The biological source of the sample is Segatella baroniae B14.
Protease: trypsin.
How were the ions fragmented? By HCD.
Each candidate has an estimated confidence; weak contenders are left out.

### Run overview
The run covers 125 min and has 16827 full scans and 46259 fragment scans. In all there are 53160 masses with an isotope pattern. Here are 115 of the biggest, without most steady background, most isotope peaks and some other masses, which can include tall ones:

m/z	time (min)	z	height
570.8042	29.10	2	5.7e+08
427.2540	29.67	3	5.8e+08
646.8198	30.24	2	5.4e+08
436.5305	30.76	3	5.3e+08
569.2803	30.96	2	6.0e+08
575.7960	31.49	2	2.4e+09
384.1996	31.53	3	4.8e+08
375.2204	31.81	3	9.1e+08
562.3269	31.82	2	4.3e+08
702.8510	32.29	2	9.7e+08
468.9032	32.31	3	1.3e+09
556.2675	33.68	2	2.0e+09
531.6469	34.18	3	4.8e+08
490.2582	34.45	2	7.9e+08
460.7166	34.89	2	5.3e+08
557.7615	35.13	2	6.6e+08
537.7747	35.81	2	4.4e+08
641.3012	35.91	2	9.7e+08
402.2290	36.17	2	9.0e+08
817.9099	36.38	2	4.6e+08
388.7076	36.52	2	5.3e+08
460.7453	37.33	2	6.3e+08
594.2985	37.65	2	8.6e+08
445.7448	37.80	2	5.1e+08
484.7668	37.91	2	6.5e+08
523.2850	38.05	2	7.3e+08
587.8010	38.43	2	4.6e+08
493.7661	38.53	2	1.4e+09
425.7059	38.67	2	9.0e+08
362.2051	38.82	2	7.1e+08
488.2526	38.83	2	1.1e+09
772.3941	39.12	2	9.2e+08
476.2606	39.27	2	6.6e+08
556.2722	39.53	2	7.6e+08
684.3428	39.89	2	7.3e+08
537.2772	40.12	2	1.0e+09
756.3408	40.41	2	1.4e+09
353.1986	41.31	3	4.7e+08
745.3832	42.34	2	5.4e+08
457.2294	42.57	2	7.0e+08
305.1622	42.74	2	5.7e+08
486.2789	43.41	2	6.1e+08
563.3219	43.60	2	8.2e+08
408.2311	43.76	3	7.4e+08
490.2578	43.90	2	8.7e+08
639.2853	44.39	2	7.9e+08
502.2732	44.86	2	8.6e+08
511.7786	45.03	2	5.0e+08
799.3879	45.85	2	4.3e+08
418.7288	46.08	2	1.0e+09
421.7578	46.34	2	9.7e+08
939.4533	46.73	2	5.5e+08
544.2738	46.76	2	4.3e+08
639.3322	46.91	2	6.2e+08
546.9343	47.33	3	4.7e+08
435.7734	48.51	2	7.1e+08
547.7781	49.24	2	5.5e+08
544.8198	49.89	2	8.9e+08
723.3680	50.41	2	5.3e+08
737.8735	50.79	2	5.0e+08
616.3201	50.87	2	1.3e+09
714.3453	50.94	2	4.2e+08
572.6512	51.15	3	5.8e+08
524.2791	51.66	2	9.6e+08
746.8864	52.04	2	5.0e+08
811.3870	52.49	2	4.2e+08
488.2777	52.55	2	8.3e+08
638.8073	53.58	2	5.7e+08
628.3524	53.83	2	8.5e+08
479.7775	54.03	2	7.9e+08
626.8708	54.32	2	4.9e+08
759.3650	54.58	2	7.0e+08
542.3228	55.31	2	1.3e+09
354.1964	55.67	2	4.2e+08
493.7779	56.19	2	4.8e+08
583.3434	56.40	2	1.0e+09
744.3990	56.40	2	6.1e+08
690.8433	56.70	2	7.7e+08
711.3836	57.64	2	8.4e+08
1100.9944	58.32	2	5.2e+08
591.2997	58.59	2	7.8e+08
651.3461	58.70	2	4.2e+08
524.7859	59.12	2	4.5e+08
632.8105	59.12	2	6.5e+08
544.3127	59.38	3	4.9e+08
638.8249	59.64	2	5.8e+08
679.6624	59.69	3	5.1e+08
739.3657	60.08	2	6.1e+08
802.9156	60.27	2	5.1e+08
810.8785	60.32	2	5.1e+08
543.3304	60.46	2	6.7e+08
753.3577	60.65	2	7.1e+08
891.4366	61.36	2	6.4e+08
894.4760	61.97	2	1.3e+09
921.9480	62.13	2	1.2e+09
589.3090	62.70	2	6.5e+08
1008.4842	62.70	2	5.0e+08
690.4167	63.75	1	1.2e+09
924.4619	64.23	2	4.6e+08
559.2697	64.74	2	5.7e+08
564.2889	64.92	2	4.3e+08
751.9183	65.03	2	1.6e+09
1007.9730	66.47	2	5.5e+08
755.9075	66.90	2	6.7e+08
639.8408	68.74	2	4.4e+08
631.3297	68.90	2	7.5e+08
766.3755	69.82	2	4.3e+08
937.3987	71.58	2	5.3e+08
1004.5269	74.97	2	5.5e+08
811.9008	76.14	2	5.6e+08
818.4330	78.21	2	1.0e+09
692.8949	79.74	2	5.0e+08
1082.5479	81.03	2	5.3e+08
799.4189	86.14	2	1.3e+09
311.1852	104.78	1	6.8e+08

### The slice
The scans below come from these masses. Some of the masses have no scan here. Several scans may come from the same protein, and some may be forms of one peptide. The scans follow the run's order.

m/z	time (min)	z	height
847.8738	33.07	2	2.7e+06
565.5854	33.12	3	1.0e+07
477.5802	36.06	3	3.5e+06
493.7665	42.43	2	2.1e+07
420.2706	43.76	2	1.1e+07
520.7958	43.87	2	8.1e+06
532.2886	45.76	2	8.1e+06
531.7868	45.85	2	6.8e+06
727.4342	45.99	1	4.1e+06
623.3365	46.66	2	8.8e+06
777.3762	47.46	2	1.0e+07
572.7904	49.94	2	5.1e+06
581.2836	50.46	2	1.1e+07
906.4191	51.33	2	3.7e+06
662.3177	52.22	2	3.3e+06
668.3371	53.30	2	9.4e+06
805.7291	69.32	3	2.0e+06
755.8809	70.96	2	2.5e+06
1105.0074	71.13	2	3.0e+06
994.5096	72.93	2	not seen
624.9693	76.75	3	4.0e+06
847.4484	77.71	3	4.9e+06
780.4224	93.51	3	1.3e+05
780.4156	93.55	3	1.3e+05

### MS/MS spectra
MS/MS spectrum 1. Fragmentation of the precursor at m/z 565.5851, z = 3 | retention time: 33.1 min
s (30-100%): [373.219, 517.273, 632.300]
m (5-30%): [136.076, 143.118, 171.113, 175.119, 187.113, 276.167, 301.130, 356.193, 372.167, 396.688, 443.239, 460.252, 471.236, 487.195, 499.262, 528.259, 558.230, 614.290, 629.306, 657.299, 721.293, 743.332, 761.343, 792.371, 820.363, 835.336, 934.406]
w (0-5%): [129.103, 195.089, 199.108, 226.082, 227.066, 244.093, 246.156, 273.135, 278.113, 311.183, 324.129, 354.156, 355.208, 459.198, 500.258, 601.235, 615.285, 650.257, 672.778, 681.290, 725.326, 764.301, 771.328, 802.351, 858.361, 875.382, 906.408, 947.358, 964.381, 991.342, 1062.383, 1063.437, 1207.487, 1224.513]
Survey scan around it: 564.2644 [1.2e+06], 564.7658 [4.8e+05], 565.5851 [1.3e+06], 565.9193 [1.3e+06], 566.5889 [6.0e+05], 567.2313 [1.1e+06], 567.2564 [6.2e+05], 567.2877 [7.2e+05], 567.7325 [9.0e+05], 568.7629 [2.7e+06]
Peaks accounted for: 175.12: y1 | 276.17: y2 | 373.22: y3 | 187.11: y3(2+) | 460.25: y4 | 517.27: y5 | 632.30: y6 | 761.34: y7 | 875.38: y8 | 1224.51: y11 | 681.29: y12(2+) | 171.11: b2 | 471.24: b4 | 528.26: b5 | 657.30: b6 | 820.36: b7 | 934.41: b8 | 355.21: y3-18 | 356.19: y3-17 | 499.26: y5-18 | 614.29: y6-18 | 743.33: y7-18 | 372.17: y7-18(2+) | 858.36: y8-17 | 1207.49: y11-17 | 672.78: y12-17(2+) | 802.35: b7-18 | 143.12: a2 | 443.24: a4 | 500.26: a5 | 629.31: a6 | 792.37: a7 | 906.41: a8 | 195.09: internal-HG | 199.11: internal-PT | 226.08: internal-NE-18 | 244.09: internal-NE | 273.14: internal-YH-28 | 278.11: internal-YN | 301.13: internal-YH | 324.13: internal-HGE | 487.20: internal-YHGE | 136.08: imm(Y)
Peptide: VAYHGEYNEDGSPTR
Confidence: very strong
From: TonB-dependent receptor, plug (PBR_2272, D8DYL4, Segatella baroniae)

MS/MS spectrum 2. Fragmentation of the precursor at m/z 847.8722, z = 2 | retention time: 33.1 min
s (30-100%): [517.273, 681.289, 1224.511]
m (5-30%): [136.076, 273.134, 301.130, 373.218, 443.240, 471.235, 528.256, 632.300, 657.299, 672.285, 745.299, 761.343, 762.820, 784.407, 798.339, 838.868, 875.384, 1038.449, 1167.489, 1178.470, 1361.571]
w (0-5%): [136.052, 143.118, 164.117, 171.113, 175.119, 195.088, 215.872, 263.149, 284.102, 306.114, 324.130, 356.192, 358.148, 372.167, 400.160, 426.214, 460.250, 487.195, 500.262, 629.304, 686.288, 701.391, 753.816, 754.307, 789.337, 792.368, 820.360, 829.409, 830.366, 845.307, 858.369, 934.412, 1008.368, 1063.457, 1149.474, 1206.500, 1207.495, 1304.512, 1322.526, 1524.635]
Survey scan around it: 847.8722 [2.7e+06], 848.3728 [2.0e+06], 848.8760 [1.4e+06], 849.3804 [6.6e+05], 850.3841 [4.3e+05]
Same neutral mass as scan 1, in a different charge state and at about the same time. Recurring here: scan 1's y3, y4, y5, y6, y7, y8, y11 and y12(2+).
Peaks accounted for: 175.12: y1 | 373.22: y3 | 460.25: y4 | 517.27: y5 | 632.30: y6 | 761.34: y7 | 875.38: y8 | 1038.45: y9 | 1167.49: y10 | 1224.51: y11 | 1361.57: y12 | 681.29: y12(2+) | 1524.64: y13 | 762.82: y13(2+) | 798.34: y14(2+) | 171.11: b2 | 471.24: b4 | 528.26: b5 | 657.30: b6 | 820.36: b7 | 934.41: b8 | 1063.46: b9 | 1178.47: b10 | 1322.53: b12 | 356.19: y3-17 | 372.17: y7-18(2+) | 1149.47: y10-18 | 1206.50: y11-18 | 1207.50: y11-17 | 672.29: y12-18(2+) | 753.82: y13-18(2+) | 754.31: y13-17(2+) | 789.34: y14-18(2+) | 1304.51: b12-18 | 143.12: a2 | 443.24: a4 | 500.26: a5 | 629.30: a6 | 792.37: a7 | 838.87: precursor-18(2+) | 195.09: internal-HG | 273.13: internal-YH-28 | 301.13: internal-YH | 324.13: internal-HGE | 358.15: internal-YHG | 487.20: internal-YHGE | 136.08: imm(Y)
Peptide: VAYHGEYNEDGSPTR
Confidence: very strong
From: TonB-dependent receptor, plug (PBR_2272, D8DYL4, Segatella baroniae)

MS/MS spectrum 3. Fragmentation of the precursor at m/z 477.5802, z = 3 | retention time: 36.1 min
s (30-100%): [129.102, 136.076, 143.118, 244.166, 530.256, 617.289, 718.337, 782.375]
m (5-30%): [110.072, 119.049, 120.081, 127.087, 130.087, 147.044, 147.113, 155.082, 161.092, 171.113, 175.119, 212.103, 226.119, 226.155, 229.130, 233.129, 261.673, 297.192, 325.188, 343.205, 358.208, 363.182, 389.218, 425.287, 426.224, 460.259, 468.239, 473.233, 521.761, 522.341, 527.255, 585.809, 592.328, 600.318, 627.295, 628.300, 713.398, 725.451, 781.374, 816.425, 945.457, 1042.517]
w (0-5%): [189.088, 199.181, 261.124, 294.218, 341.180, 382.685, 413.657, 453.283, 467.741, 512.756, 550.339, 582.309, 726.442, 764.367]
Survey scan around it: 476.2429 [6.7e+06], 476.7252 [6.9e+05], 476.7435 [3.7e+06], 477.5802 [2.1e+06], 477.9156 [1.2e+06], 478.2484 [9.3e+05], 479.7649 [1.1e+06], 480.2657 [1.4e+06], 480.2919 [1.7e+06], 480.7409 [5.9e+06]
Peaks accounted for: 147.11: y1 | 244.17: y2 | 358.21: y3 | 473.23: y4 | 530.26: y5 | 617.29: y6 | 718.34: y7 | 945.46: y10 | 1042.52: y11 | 521.76: y11(2+) | 585.81: y12(2+) | 261.12: b2 | 389.22: b3 | 600.32: b6 | 713.40: b7 | 129.10: y1-18 | 130.09: y1-17 | 226.16: y2-18 | 341.18: y3-17 | 512.76: y11-18(2+) | 582.31: b6-18 | 233.13: a2 | 127.09: internal-PG-28 | 143.12: internal-GI-28 | 155.08: internal-PG | 161.09: internal-TS-28 | 171.11: internal-GI | 189.09: internal-TS | 212.10: internal-NP | 325.19: internal-PGGI | 136.08: imm(Y)
Peptide: YPKPGGITSGDNPK
Confidence: very strong
From: TonB-dependent receptor, plug (PBR_2272, D8DYL4, Segatella baroniae)

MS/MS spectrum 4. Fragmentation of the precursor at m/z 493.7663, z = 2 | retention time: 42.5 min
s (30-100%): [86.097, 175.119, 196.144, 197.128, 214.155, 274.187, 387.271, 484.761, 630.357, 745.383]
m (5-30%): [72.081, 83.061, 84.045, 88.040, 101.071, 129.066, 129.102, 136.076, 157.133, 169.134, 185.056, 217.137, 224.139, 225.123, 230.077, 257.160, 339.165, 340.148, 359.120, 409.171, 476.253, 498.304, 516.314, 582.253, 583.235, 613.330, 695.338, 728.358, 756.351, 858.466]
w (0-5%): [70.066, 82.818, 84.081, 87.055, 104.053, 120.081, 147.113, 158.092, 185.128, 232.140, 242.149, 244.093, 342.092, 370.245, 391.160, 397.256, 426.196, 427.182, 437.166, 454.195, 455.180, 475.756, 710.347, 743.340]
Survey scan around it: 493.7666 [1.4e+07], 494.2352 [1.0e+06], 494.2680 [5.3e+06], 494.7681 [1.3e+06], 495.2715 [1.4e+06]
Peaks accounted for: 175.12: y1 | 274.19: y2 | 387.27: y3 | 516.31: y4 | 630.36: y5 | 745.38: y6 | 858.47: y7 | 242.15: b2 | 158.09: y1-17 | 257.16: y2-17 | 370.25: y3-17 | 498.30: y4-18 | 613.33: y5-17 | 728.36: y6-17 | 224.14: b2-18 | 225.12: b2-17 | 339.17: b3-18 | 340.15: b3-17 | 454.20: b4-17 | 582.25: b5-18 | 583.24: b5-17 | 695.34: b6-18 | 101.07: a1 | 214.16: a2 | 484.76: precursor-18(2+) | 230.08: internal-DN | 244.09: internal-NE | 359.12: internal-DNE | 72.08: imm(V) | 84.05: imm(E-18) | 86.10: imm(L/I) | 87.06: imm(N) | 88.04: imm(D)
Peptide: QIDNELVR
Confidence: very strong
From: Pectate lyase/Amb allergen (PBR_2104, D8DY66, Segatella baroniae)

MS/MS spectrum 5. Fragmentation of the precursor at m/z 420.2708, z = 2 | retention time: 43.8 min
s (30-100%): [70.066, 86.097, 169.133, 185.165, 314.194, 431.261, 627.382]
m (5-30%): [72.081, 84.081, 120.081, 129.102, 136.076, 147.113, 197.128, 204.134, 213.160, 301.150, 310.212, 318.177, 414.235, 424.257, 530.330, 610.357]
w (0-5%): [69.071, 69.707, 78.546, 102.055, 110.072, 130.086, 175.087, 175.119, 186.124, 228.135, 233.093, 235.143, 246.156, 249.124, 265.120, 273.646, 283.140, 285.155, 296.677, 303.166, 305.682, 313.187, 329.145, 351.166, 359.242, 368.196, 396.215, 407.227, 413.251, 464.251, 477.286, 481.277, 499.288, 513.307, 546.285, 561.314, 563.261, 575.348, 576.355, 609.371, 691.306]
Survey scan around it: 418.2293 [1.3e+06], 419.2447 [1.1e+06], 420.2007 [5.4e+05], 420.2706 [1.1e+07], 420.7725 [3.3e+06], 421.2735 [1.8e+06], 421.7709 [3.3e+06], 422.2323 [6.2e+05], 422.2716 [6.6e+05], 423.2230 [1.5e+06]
Peaks accounted for: 147.11: y1 | 204.13: y2 | 318.18: y3 | 431.26: y4 | 530.33: y5 | 627.38: y6 | 314.19: y6(2+) | 213.16: b2 | 310.21: b3 | 129.10: y1-18 | 130.09: y1-17 | 186.12: y2-18 | 301.15: y3-17 | 413.25: y4-18 | 414.24: y4-17 | 513.31: y5-17 | 610.36: y6-17 | 305.68: y6-17(2+) | 185.17: a2 | 169.13: internal-VP-28 | 197.13: internal-VP | 228.14: internal-IN | 285.16: internal-ING | 424.26: internal-PVIN | 481.28: internal-PVING | 70.07: imm(P) | 72.08: imm(V) | 84.08: imm(K-17) | 86.10: imm(L/I)
Peptide: IVPVINGK
Confidence: very strong
From: Pectate lyase/Amb allergen (PBR_2104, D8DY66, Segatella baroniae)

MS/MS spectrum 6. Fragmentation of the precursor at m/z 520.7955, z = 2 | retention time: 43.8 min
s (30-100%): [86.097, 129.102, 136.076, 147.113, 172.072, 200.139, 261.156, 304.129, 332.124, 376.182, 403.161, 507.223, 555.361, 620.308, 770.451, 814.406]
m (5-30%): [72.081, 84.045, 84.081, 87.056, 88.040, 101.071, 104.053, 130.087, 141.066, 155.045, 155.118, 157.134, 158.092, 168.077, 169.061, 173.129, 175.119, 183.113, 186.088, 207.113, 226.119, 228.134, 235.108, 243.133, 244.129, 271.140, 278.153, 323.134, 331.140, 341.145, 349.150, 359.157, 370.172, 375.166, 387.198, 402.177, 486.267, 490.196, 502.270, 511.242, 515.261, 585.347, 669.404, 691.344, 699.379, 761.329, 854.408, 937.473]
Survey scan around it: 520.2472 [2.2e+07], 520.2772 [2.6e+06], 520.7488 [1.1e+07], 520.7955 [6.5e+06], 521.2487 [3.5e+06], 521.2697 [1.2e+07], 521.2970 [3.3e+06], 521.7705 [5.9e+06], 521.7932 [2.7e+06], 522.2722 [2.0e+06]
Peaks accounted for: 175.12: y1 | 555.36: y5 | 669.40: y6 | 770.45: y7 | 172.07: b2 | 271.14: b3 | 158.09: y1-17 | 155.05: b2-17 | 72.08: imm(V) | 86.10: imm(L/I) | 87.06: imm(N)
Peptide: GNVTNPVAIR
Confidence: very strong
From: Pectate lyase/Amb allergen (PBR_2104, D8DY66, Segatella baroniae)
Looks chimeric with: QGYALMDNK, charge 2, m/z 520.25; its peaks: 147.11: y1 | 186.09: b2 | 261.16: y2 | 349.15: b3 | 376.18: y3 | 507.22: y4 | 620.31: y5 | 691.34: y6 | 854.41: y7

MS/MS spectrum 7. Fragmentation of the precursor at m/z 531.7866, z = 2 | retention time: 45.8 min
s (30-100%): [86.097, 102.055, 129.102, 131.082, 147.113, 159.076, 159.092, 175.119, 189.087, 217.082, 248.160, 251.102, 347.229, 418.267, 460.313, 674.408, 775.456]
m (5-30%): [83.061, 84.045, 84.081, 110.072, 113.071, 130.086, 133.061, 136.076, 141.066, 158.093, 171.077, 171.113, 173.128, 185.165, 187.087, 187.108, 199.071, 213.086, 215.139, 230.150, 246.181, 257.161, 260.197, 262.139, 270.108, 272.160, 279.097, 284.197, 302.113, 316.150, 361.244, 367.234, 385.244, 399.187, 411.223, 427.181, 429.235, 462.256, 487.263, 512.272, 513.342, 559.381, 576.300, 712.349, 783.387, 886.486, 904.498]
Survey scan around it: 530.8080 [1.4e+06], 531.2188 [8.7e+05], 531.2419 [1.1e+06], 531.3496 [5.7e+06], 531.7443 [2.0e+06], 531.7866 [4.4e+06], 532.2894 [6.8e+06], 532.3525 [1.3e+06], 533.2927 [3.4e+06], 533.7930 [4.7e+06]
Peaks accounted for: 147.11: y1 | 246.18: y2 | 347.23: y3 | 460.31: y4 | 559.38: y5 | 674.41: y6 | 775.46: y7 | 904.50: y8 | 159.08: b2 | 129.10: y1-18 | 130.09: y1-17 | 886.49: y8-18 | 487.26: y9-18(2+) | 141.07: b2-18 | 270.11: b3-18 | 131.08: a2 | 316.15: internal-TDV | 429.24: internal-TDVL | 84.05: imm(E-18) | 84.08: imm(K-17) | 86.10: imm(L/I) | 102.06: imm(E)
Peptide: ASETDVLTVK
Confidence: very strong
From: Pectate lyase/Amb allergen (PBR_2104, D8DY66, Segatella baroniae)

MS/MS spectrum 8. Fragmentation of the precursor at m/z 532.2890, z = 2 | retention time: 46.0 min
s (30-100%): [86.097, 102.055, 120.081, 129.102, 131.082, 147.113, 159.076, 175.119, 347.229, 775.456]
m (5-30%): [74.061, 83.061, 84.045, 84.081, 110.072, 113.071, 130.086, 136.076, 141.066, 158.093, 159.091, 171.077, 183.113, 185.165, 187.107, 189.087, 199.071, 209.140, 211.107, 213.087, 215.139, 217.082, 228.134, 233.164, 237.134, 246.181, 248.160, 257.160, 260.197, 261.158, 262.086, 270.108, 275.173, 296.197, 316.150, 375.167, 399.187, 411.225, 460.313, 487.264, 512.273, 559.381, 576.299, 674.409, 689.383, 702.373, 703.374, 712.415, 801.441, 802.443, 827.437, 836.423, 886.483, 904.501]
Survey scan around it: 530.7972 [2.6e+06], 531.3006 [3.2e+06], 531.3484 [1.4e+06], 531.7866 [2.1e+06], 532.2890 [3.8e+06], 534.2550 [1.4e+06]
Peaks accounted for: 147.11: y1 | 246.18: y2 | 347.23: y3 | 460.31: y4 | 559.38: y5 | 674.41: y6 | 775.46: y7 | 904.50: y8 | 159.08: b2 | 129.10: y1-18 | 130.09: y1-17 | 886.48: y8-18 | 487.26: y9-18(2+) | 141.07: b2-18 | 270.11: b3-18 | 131.08: a2 | 189.09: internal-SE-28 | 199.07: internal-SE-18 | 215.14: internal-LT | 217.08: internal-SE | 316.15: internal-TDV | 74.06: imm(T) | 84.05: imm(E-18) | 84.08: imm(K-17) | 86.10: imm(L/I) | 102.06: imm(E)
Peptide: ASETDVLTVK picked at isotope +1
Confidence: very strong
From: Pectate lyase/Amb allergen (PBR_2104, D8DY66, Segatella baroniae)

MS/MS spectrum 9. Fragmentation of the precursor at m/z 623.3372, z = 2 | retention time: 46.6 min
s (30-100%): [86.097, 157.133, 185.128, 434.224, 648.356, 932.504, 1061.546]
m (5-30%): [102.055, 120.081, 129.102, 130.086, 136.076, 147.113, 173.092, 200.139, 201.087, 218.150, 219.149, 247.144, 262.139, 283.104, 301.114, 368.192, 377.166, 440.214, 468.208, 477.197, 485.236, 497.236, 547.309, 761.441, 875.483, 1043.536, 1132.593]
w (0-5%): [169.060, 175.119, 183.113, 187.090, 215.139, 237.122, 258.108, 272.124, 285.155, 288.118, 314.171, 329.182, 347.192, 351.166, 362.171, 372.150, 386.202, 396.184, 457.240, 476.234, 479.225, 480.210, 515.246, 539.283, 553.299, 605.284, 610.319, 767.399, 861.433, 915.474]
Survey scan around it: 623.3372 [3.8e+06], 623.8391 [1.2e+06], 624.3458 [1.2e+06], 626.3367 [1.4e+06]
Peaks accounted for: 147.11: y1 | 218.15: y2 | 347.19: y3 | 434.22: y4 | 547.31: y5 | 648.36: y6 | 761.44: y7 | 875.48: y8 | 932.50: y9 | 1061.55: y10 | 1132.59: y11 | 185.13: b2 | 314.17: b3 | 485.24: b5 | 129.10: y1-18 | 130.09: y1-17 | 200.14: y2-18 | 329.18: y3-18 | 915.47: y9-17 | 1043.54: y10-18 | 468.21: b5-17 | 157.13: a2 | 457.24: a5 | 173.09: internal-AE-28 | 201.09: internal-AE | 215.14: internal-IT | 258.11: internal-AEG | 283.10: internal-EGN-18 | 285.16: internal-GNI | 288.12: internal-SEA | 301.11: internal-EGN | 372.15: internal-AEGN | 386.20: internal-GNIT | 86.10: imm(L/I) | 102.06: imm(E)
Peptide: IAEGNITISEAK
Confidence: very strong
From: Pectate lyase/Amb allergen (PBR_2104, D8DY66, Segatella baroniae)

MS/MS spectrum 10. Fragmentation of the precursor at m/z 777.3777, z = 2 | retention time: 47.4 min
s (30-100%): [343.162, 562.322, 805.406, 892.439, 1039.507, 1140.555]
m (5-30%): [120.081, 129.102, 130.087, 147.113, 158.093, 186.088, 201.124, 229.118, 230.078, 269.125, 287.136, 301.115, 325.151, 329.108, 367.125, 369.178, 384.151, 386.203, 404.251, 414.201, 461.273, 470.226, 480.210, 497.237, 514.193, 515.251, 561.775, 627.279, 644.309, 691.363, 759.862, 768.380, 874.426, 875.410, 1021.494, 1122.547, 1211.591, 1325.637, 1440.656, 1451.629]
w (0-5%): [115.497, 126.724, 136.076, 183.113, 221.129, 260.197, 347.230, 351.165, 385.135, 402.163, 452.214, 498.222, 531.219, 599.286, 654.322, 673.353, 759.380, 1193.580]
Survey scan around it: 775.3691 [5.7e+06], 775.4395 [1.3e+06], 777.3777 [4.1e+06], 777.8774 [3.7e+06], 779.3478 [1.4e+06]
Peaks accounted for: 147.11: y1 | 260.20: y2 | 347.23: y3 | 404.25: y4 | 461.27: y5 | 562.32: y6 | 691.36: y7 | 805.41: y8 | 892.44: y9 | 1039.51: y10 | 1140.56: y11 | 1211.59: y12 | 1325.64: y13 | 1440.66: y14 | 229.12: b2 | 343.16: b3 | 414.20: b4 | 515.25: b5 | 129.10: y1-18 | 130.09: y1-17 | 673.35: y7-18 | 874.43: y9-18 | 875.41: y9-17 | 1021.49: y10-18 | 1122.55: y11-18 | 561.78: y11-18(2+) | 1193.58: y12-18 | 654.32: y13-18(2+) | 325.15: b3-18 | 497.24: b5-18 | 498.22: b5-17 | 644.31: b6-18 | 201.12: a2 | 386.20: a4 | 158.09: internal-NA-28 | 186.09: internal-NA | 230.08: internal-DN | 269.13: internal-NAT-18 | 287.14: internal-NAT | 301.12: internal-DNA | 402.16: internal-DNAT | 120.08: imm(F)
Peptide: LDNATFSNETGGSIK
Confidence: very strong
From: Pectate lyase/Amb allergen (PBR_2104, D8DY66, Segatella baroniae)

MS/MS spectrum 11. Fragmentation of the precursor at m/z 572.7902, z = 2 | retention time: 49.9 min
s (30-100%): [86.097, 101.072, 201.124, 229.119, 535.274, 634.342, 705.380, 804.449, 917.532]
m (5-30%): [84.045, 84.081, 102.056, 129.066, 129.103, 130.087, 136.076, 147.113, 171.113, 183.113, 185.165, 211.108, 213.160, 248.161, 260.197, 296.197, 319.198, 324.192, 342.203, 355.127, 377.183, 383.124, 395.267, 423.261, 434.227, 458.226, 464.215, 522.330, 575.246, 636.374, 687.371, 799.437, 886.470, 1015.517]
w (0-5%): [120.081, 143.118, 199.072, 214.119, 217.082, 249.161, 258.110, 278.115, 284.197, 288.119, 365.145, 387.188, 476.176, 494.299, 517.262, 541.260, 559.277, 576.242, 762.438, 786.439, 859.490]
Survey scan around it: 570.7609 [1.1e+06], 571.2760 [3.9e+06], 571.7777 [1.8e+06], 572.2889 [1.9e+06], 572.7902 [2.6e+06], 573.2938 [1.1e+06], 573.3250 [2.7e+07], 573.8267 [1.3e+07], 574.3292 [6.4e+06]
Peaks accounted for: 147.11: y1 | 260.20: y2 | 423.26: y3 | 522.33: y4 | 636.37: y5 | 799.44: y6 | 886.47: y7 | 1015.52: y8 | 129.07: b2 | 258.11: b3 | 129.10: y1-18 | 130.09: y1-17 | 101.07: a2 | 288.12: internal-AES | 365.15: internal-SYN | 377.18: internal-YNV | 464.22: internal-SYNV | 84.05: imm(E-18) | 84.08: imm(K-17) | 86.10: imm(L/I) | 102.06: imm(E) | 136.08: imm(Y)
Peptide: GAESYNVYIK picked at isotope +1
Confidence: very strong
From: Pectate lyase/Amb allergen (PBR_2104, D8DY66, Segatella baroniae)

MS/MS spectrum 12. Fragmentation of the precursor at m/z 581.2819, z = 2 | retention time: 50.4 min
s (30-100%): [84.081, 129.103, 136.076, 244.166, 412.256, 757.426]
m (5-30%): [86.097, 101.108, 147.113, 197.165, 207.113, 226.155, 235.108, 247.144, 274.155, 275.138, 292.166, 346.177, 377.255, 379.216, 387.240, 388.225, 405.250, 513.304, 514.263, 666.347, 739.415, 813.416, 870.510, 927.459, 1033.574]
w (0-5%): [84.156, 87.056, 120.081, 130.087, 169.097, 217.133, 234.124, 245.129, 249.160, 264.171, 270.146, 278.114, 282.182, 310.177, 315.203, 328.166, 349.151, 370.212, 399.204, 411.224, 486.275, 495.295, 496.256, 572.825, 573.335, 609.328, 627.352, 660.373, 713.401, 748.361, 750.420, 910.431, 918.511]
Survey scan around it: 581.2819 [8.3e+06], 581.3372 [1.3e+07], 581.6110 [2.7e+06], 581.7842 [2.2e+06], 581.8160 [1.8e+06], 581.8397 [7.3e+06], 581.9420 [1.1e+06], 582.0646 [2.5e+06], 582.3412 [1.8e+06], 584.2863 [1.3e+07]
Peaks accounted for: 147.11: y1 | 310.18: y2 | 411.22: y3 | 609.33: y5 | 666.35: y6 | 813.42: y7 | 927.46: y8 | 235.11: b2 | 349.15: b3 | 129.10: y1-18 | 130.09: y1-17 | 910.43: y8-17 | 207.11: a2 | 84.08: imm(K-17) | 87.06: imm(N) | 101.11: imm(K) | 120.08: imm(F) | 136.08: imm(Y)
Peptide: AYNFGPTTYK
Confidence: very strong
From: TonB-dependent receptor, plug (PBR_2272, D8DYL4, Segatella baroniae)
Looks chimeric with: KYLPFTPAPK, charge 2, m/z 581.34; its peaks: 244.17: y2 | 292.17: b2 | 315.20: y3 | 405.25: b3 | 412.26: y4 | 513.30: y5 | 660.37: y6 | 750.42: b6 | 757.43: y7 | 870.51: y8 | 918.51: b8 | 1033.57: y9

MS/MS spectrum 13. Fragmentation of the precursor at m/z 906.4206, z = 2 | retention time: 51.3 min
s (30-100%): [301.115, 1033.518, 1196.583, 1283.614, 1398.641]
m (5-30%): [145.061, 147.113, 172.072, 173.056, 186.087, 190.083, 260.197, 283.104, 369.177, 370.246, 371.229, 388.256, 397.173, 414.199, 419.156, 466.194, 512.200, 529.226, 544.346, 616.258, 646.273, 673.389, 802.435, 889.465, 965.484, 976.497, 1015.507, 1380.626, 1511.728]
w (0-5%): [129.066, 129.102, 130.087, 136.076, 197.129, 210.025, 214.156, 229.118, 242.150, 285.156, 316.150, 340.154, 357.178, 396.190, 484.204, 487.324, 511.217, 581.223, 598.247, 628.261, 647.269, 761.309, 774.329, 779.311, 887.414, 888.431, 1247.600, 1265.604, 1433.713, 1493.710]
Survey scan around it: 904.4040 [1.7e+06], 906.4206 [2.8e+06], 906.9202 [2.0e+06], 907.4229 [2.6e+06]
Peaks accounted for: 147.11: y1 | 260.20: y2 | 388.26: y3 | 487.32: y4 | 544.35: y5 | 673.39: y6 | 802.44: y7 | 889.47: y8 | 976.50: y9 | 1033.52: y10 | 1196.58: y11 | 1283.61: y12 | 1398.64: y13 | 1511.73: y14 | 173.06: b2 | 301.12: b3 | 414.20: b4 | 529.23: b5 | 616.26: b6 | 129.10: y1-18 | 130.09: y1-17 | 370.25: y3-18 | 371.23: y3-17 | 1015.51: y10-18 | 1265.60: y12-18 | 1380.63: y13-18 | 1493.71: y14-18 | 283.10: b3-18 | 396.19: b4-18 | 397.17: b4-17 | 511.22: b5-18 | 512.20: b5-17 | 598.25: b6-18 | 761.31: b7-18 | 145.06: a2 | 186.09: internal-GQ | 214.16: internal-QL-28 | 229.12: internal-LD | 242.15: internal-QL | 285.16: internal-GVQ | 316.15: internal-LDS | 357.18: internal-QLD | 136.08: imm(Y)
Peptide: DGQLDSYGSSEEGVQIK
Confidence: very strong
From: Pectate lyase/Amb allergen (PBR_2104, D8DY66, Segatella baroniae)

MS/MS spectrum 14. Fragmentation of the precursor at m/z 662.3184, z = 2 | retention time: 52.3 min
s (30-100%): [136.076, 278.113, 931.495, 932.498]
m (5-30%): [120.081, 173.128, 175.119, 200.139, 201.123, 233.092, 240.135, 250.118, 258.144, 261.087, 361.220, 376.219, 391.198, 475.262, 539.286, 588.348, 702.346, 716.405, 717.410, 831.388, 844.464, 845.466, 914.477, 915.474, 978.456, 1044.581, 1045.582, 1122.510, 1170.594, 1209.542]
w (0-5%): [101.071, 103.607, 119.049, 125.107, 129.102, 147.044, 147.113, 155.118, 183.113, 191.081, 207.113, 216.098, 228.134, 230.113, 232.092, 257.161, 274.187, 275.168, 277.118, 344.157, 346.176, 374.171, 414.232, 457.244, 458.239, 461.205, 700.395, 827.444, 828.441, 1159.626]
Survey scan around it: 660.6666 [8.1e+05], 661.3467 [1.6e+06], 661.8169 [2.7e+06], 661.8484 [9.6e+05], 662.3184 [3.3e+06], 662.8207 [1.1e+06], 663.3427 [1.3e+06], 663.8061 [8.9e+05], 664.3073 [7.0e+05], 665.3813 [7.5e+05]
Peaks accounted for: 147.11: y1 | 275.17: y2 | 376.22: y3 | 539.29: y4 | 702.35: y5 | 831.39: y6 | 978.46: y7 | 1122.51: y9 | 1209.54: y10 | 201.12: b2 | 258.14: b3 | 129.10: y1-18 | 257.16: y2-18 | 183.11: b2-18 | 240.14: b3-18 | 173.13: a2 | 232.09: internal-SGS | 101.07: imm(Q) | 120.08: imm(F) | 136.08: imm(Y)
Peptide: LSGSFEYYTQK picked at isotope +1
Confidence: very strong
From: TonB-dependent receptor, plug (PBR_2272, D8DYL4, Segatella baroniae)

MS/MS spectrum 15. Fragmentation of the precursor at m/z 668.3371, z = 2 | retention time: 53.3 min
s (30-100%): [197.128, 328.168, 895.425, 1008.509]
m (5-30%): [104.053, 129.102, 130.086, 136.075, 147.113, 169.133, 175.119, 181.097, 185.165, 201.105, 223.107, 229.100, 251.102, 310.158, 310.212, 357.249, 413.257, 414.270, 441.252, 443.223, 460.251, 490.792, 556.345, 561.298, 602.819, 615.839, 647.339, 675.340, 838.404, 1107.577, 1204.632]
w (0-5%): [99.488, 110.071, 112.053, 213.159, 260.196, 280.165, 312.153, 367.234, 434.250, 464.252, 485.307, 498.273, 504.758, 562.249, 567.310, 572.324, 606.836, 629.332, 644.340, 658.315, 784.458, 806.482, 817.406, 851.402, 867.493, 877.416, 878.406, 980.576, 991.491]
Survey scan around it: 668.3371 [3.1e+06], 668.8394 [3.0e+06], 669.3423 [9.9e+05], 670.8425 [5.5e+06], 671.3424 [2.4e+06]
Peaks accounted for: 175.12: y1 | 460.25: y4 | 561.30: y5 | 675.34: y6 | 838.40: y7 | 895.43: y8 | 1008.51: y9 | 504.76: y9(2+) | 1107.58: y10 | 1204.63: y11 | 602.82: y11(2+) | 229.10: b2 | 328.17: b3 | 441.25: b4 | 498.27: b5 | 443.22: y4-17 | 658.32: y6-17 | 877.42: y8-18 | 878.41: y8-17 | 991.49: y9-17 | 310.16: b3-18 | 201.11: a2 | 413.26: a4 | 169.13: internal-PV-28 | 185.17: internal-VI-28 | 197.13: internal-PV | 213.16: internal-VI | 310.21: internal-PVI | 367.23: internal-PVIG | 644.34: internal-PVIGYN | 104.05: imm(M) | 136.08: imm(Y)
Peptide: MPVIGYNTPSTR
Confidence: very strong
From: TonB-dependent receptor, plug (PBR_2272, D8DYL4, Segatella baroniae)

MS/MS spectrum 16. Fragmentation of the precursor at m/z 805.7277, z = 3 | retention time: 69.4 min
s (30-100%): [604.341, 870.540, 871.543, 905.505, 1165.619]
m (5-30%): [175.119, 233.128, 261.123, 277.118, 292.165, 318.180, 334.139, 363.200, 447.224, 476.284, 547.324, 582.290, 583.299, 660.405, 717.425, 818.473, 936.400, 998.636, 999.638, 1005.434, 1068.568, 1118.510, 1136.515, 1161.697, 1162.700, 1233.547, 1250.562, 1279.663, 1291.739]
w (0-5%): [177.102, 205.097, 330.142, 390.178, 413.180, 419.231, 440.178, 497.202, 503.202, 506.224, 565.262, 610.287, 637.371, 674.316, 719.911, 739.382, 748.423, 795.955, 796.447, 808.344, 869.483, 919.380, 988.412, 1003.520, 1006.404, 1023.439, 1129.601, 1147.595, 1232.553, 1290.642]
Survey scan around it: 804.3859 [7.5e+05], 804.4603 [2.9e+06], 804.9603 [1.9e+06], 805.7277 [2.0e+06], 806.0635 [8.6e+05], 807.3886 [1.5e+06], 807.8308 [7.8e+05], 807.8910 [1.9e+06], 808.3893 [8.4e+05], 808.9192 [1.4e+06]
Peaks accounted for: 175.12: y1 | 363.20: y3 | 476.28: y4 | 547.32: y5 | 604.34: y6 | 717.43: y7 | 818.47: y8 | 905.51: y9 | 1068.57: y10 | 1165.62: y11 | 1279.66: y12 | 506.22: b5 | 808.34: b8 | 936.40: b9 | 1023.44: b10 | 1136.52: b11 | 1250.56: b12 | 919.38: b9-17 | 1005.43: b10-18 | 1006.40: b10-17 | 1118.51: b11-18 | 1232.55: b12-18 | 1233.55: b12-17 | 292.17: a3 | 233.13: internal-PY-28 | 261.12: internal-PY | 330.14: internal-SNQ
Peptide: VGYGETSNQSINPYSTLGALSTR
Confidence: very strong
From: TonB-dependent receptor, plug (PBR_2272, D8DYL4, Segatella baroniae)
Looks chimeric with: LGFEYKPISTIALR, charge 2, m/z 804.46; its peaks: 318.18: b3 | 447.22: b4 | 610.29: b5 | 660.41: y6 | 870.54: y8 | 998.64: y9 | 1161.70: y10

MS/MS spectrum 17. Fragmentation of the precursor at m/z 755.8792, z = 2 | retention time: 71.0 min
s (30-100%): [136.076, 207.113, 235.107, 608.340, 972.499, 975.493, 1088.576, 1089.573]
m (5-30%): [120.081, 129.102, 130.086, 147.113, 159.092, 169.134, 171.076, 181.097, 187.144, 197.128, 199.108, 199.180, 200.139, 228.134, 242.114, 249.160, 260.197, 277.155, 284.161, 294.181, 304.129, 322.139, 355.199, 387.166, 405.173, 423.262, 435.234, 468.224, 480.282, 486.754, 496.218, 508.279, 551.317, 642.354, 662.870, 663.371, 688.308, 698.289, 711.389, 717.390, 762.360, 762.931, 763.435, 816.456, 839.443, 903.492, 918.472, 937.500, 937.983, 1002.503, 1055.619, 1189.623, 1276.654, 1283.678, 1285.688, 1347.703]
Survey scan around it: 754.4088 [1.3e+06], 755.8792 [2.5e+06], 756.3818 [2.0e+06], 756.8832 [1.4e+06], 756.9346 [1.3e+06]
Peaks accounted for: 147.11: y1 | 260.20: y2 | 423.26: y3 | 480.28: y4 | 551.32: y5 | 608.34: y6 | 918.47: y8 | 975.49: y9 | 1088.58: y10 | 1189.62: y11 | 1276.65: y12 | 1347.70: y13 | 235.11: b2 | 322.14: b3 | 129.10: y1-18 | 130.09: y1-17 | 304.13: b3-18 | 405.17: b4-18 | 207.11: a2 | 249.16: internal-YL-28 | 277.16: internal-YL | 120.08: imm(F) | 136.08: imm(Y)
Peptide: YASTLGYFGAGYLK
Confidence: very strong
From: TonB-dependent receptor, plug (PBR_2272, D8DYL4, Segatella baroniae)
Looks chimeric with: ILPVWSVSANANLK, charge 2, m/z 756.43; its peaks: 717.39: y7 | 816.46: y8 | 903.49: y9 | 1089.57: y10 | 1285.69: y12

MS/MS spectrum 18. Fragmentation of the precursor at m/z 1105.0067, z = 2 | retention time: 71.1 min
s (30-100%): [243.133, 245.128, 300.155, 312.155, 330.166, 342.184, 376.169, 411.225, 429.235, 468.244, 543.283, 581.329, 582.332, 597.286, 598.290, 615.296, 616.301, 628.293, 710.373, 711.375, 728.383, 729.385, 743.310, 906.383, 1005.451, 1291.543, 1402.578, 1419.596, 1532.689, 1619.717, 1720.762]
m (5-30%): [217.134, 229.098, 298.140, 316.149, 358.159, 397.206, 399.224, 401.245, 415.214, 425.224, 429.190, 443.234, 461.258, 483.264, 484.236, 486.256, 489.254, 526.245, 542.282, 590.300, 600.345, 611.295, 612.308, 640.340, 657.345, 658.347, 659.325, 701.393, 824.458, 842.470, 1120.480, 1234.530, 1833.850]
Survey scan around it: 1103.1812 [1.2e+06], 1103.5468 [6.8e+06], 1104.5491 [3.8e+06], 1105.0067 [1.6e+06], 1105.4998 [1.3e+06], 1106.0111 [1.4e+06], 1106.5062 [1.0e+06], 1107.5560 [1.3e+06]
Peaks accounted for: 397.21: y3 | 484.24: y4 | 628.29: y6 | 906.38: y8 | 1005.45: y9 | 1120.48: y10 | 1234.53: y11 | 1291.54: y12 | 1419.60: y13 | 1532.69: y14 | 1619.72: y15 | 1720.76: y16 | 1833.85: y17 | 245.13: b2 | 376.17: b3 | 489.25: b4 | 590.30: b5 | 1402.58: y13-17 | 358.16: b3-18 | 659.33: b6-18 | 217.13: a2 | 461.26: a4 | 342.18: internal-PML | 443.23: internal-PMLT
Peptide: FPMLTSLQGNDVYDGSSSYK
Confidence: very strong
From: Pectate lyase/Amb allergen (PBR_2104, D8DY66, Segatella baroniae)

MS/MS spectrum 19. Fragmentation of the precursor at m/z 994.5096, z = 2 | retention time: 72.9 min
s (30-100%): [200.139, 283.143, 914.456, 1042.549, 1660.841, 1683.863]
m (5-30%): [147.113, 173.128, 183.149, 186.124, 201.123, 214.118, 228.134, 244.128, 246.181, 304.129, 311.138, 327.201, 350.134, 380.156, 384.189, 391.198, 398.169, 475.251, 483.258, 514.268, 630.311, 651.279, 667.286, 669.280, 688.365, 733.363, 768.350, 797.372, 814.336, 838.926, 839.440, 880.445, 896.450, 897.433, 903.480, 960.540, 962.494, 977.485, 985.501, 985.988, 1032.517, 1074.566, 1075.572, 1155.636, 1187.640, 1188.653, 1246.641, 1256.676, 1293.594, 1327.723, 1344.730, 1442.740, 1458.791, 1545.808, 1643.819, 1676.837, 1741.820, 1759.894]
Peaks accounted for: 147.11: y1 | 733.36: y7 | 903.48: y9 | 1032.52: y10 | 1246.64: y12 | 985.50: precursor-18(2+) | 985.99: precursor-17(2+)
Peptide: ANSELNLTIEGIGEDATIK
Confidence: weak
From: Pectate lyase/Amb allergen (PBR_2104, D8DY66, Segatella baroniae), if the peptide is right

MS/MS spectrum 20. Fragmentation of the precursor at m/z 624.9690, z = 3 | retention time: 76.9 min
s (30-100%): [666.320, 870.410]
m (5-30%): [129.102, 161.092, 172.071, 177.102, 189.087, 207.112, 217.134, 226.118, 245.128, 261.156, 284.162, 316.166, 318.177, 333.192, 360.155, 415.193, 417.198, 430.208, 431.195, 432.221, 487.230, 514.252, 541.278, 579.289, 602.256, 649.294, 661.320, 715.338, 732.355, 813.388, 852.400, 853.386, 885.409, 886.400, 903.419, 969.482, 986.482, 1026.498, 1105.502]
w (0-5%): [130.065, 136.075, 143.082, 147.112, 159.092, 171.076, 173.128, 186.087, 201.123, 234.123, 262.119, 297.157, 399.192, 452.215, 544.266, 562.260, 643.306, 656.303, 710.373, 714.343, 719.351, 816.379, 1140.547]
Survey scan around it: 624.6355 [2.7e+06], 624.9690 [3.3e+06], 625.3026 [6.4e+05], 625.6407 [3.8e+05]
Peaks accounted for: none
Peptide: no confident match
Part of the spectrum fits: TSLDPFANGVGFSFNGNK, charge 3, m/z 624.64; its peaks: 147.11: y1 | 189.09: b2 | 261.16: y2 | 318.18: y3 | 417.20: b4 | 432.22: y4 | 514.25: b5 | 579.29: y5 | 661.32: b6 | 666.32: y6 | 732.36: b7 | 813.39: y7 | 870.41: y8 | 903.42: b9 | 969.48: y9 | 1026.50: y10 | 1140.55: y11

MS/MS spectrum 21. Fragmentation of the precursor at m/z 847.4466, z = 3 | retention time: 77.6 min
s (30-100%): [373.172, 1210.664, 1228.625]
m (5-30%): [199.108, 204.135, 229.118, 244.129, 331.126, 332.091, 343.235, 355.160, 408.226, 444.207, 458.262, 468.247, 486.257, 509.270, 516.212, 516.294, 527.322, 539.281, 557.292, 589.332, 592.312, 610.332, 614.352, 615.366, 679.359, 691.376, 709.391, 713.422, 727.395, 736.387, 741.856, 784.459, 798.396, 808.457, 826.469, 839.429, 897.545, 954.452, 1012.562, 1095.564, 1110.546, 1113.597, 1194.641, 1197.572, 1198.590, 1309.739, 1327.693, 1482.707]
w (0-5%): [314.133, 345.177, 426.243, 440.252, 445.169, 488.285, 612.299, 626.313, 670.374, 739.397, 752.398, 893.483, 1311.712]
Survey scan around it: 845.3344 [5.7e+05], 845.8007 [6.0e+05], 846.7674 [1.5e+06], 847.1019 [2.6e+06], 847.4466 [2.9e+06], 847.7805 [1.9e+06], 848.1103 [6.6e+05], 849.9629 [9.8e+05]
Peaks accounted for: 204.14: y2 | 488.29: y5 | 589.33: y6 | 752.40: y7 | 839.43: y8 | 954.45: y9 | 1110.55: y11 | 1197.57: y12 | 1482.71: y15 | 741.86: y15(2+) | 798.40: y16(2+) | 331.13: b3 | 444.21: b4 | 557.29: b5 | 670.37: b6 | 539.28: b5-18 | 739.40: b7-18
Peptide: TNDLLLSVSLPSTSGVDSYTGNIGK picked at isotope +2
Confidence: strong
From: TonB-dependent receptor, plug (PBR_2272, D8DYL4, Segatella baroniae)

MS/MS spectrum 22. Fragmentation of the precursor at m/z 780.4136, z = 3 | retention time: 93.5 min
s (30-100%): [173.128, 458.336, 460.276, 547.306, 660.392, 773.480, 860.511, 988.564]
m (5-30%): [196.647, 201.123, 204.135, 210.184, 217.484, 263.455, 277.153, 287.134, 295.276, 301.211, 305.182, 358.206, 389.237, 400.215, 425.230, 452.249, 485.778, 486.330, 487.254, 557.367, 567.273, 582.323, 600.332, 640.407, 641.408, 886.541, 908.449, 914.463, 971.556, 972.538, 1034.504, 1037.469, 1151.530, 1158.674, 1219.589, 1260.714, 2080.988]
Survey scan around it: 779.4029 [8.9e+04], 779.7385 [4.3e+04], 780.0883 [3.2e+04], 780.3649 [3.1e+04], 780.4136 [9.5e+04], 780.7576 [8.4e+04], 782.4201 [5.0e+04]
Peaks accounted for: 389.24: y3 | 460.28: y4 | 547.31: y5 | 660.39: y6 | 773.48: y7 | 860.51: y8 | 988.56: y9 | 1158.67: y11 | 201.12: b2 | 487.25: b5 | 600.33: b6 | 971.56: y9-17 | 485.78: y9-18(2+) | 582.32: b6-18 | 914.46: b10-18 | 1219.59: b13-18 | 173.13: a2 | 287.13: internal-TAN | 400.22: internal-TANL
Peptide: TVTANLSSGTFTGLQSILSALEK picked at isotope +1
Confidence: strong
From: Pectate lyase/Amb allergen (PBR_2104, D8DY66, Segatella baroniae)

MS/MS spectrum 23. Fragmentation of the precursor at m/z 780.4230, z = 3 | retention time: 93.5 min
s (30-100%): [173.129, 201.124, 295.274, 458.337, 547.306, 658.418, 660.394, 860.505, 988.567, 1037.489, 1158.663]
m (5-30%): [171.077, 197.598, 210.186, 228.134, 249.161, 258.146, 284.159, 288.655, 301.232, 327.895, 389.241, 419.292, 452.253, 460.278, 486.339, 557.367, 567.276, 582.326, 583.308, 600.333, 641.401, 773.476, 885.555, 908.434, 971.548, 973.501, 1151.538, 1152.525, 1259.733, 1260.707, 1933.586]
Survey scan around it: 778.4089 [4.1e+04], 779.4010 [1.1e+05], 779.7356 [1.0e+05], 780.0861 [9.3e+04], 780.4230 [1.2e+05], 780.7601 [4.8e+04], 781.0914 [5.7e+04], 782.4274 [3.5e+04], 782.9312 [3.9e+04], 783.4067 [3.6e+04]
Peaks accounted for: 389.24: y3 | 460.28: y4 | 547.31: y5 | 660.39: y6 | 773.48: y7 | 860.51: y8 | 988.57: y9 | 1158.66: y11 | 1259.73: y12 | 201.12: b2 | 600.33: b6 | 258.15: y2-18 | 971.55: y9-17 | 284.16: b3-18 | 582.33: b6-18 | 583.31: b6-17 | 173.13: a2 | 228.13: internal-NL
Peptide: TVTANLSSGTFTGLQSILSALEK picked at isotope +1
Confidence: very strong
From: Pectate lyase/Amb allergen (PBR_2104, D8DY66, Segatella baroniae)

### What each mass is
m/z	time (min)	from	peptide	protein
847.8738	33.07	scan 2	VAYHGEYNEDGSPTR	TonB-dependent receptor, plug (D8DYL4)
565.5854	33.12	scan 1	VAYHGEYNEDGSPTR	TonB-dependent receptor, plug (D8DYL4)
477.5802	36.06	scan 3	YPKPGGITSGDNPK	TonB-dependent receptor, plug (D8DYL4)
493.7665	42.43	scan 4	QIDNELVR	Pectate lyase/Amb allergen (D8DY66)
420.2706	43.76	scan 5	IVPVINGK	Pectate lyase/Amb allergen (D8DY66)
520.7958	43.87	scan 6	GNVTNPVAIR	Pectate lyase/Amb allergen (D8DY66)
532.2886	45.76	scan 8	ASETDVLTVK picked at isotope +1	Pectate lyase/Amb allergen (D8DY66)
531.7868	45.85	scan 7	ASETDVLTVK	Pectate lyase/Amb allergen (D8DY66)
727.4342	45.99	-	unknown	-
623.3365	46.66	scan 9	IAEGNITISEAK	Pectate lyase/Amb allergen (D8DY66)
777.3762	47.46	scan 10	LDNATFSNETGGSIK	Pectate lyase/Amb allergen (D8DY66)
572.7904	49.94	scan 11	GAESYNVYIK picked at isotope +1	Pectate lyase/Amb allergen (D8DY66)
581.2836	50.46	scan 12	AYNFGPTTYK	TonB-dependent receptor, plug (D8DYL4)
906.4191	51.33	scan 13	DGQLDSYGSSEEGVQIK	Pectate lyase/Amb allergen (D8DY66)
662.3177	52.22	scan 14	LSGSFEYYTQK picked at isotope +1	TonB-dependent receptor, plug (D8DYL4)
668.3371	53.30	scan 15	MPVIGYNTPSTR	TonB-dependent receptor, plug (D8DYL4)
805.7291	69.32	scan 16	VGYGETSNQSINPYSTLGALSTR	TonB-dependent receptor, plug (D8DYL4)
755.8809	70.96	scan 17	YASTLGYFGAGYLK	TonB-dependent receptor, plug (D8DYL4)
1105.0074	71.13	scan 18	FPMLTSLQGNDVYDGSSSYK	Pectate lyase/Amb allergen (D8DY66)
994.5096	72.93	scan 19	ANSELNLTIEGIGEDATIK (uncertain)	Pectate lyase/Amb allergen (D8DY66), if the peptide is right
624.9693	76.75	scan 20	unknown	-
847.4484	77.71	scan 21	TNDLLLSVSLPSTSGVDSYTGNIGK picked at isotope +2	TonB-dependent receptor, plug (D8DYL4)
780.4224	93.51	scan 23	TVTANLSSGTFTGLQSILSALEK picked at isotope +1	Pectate lyase/Amb allergen (D8DY66)
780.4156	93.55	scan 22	TVTANLSSGTFTGLQSILSALEK picked at isotope +1	Pectate lyase/Amb allergen (D8DY66)

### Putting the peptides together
- Scans 1, 2, 3, 12, 14, 15, 16, 17 and 21: 8 peptides of TonB-dependent receptor, plug (PBR_2272, D8DYL4, Segatella baroniae). These scans cover residues 634-666, 700-735, 825-839, 917-944 and 1015-1026 of its 1036 residues.
- Scans 4, 5, 6, 7, 8, 9, 10, 11, 13, 18, 22 and 23: 10 peptides of Pectate lyase/Amb allergen (PBR_2104, D8DY66, Segatella baroniae). These scans cover residues 74-85, 100-109, 118-125, 147-154, 160-169, 209-241, 248-264 and 439-473 of its 751 residues. Scan 19 may belong here too.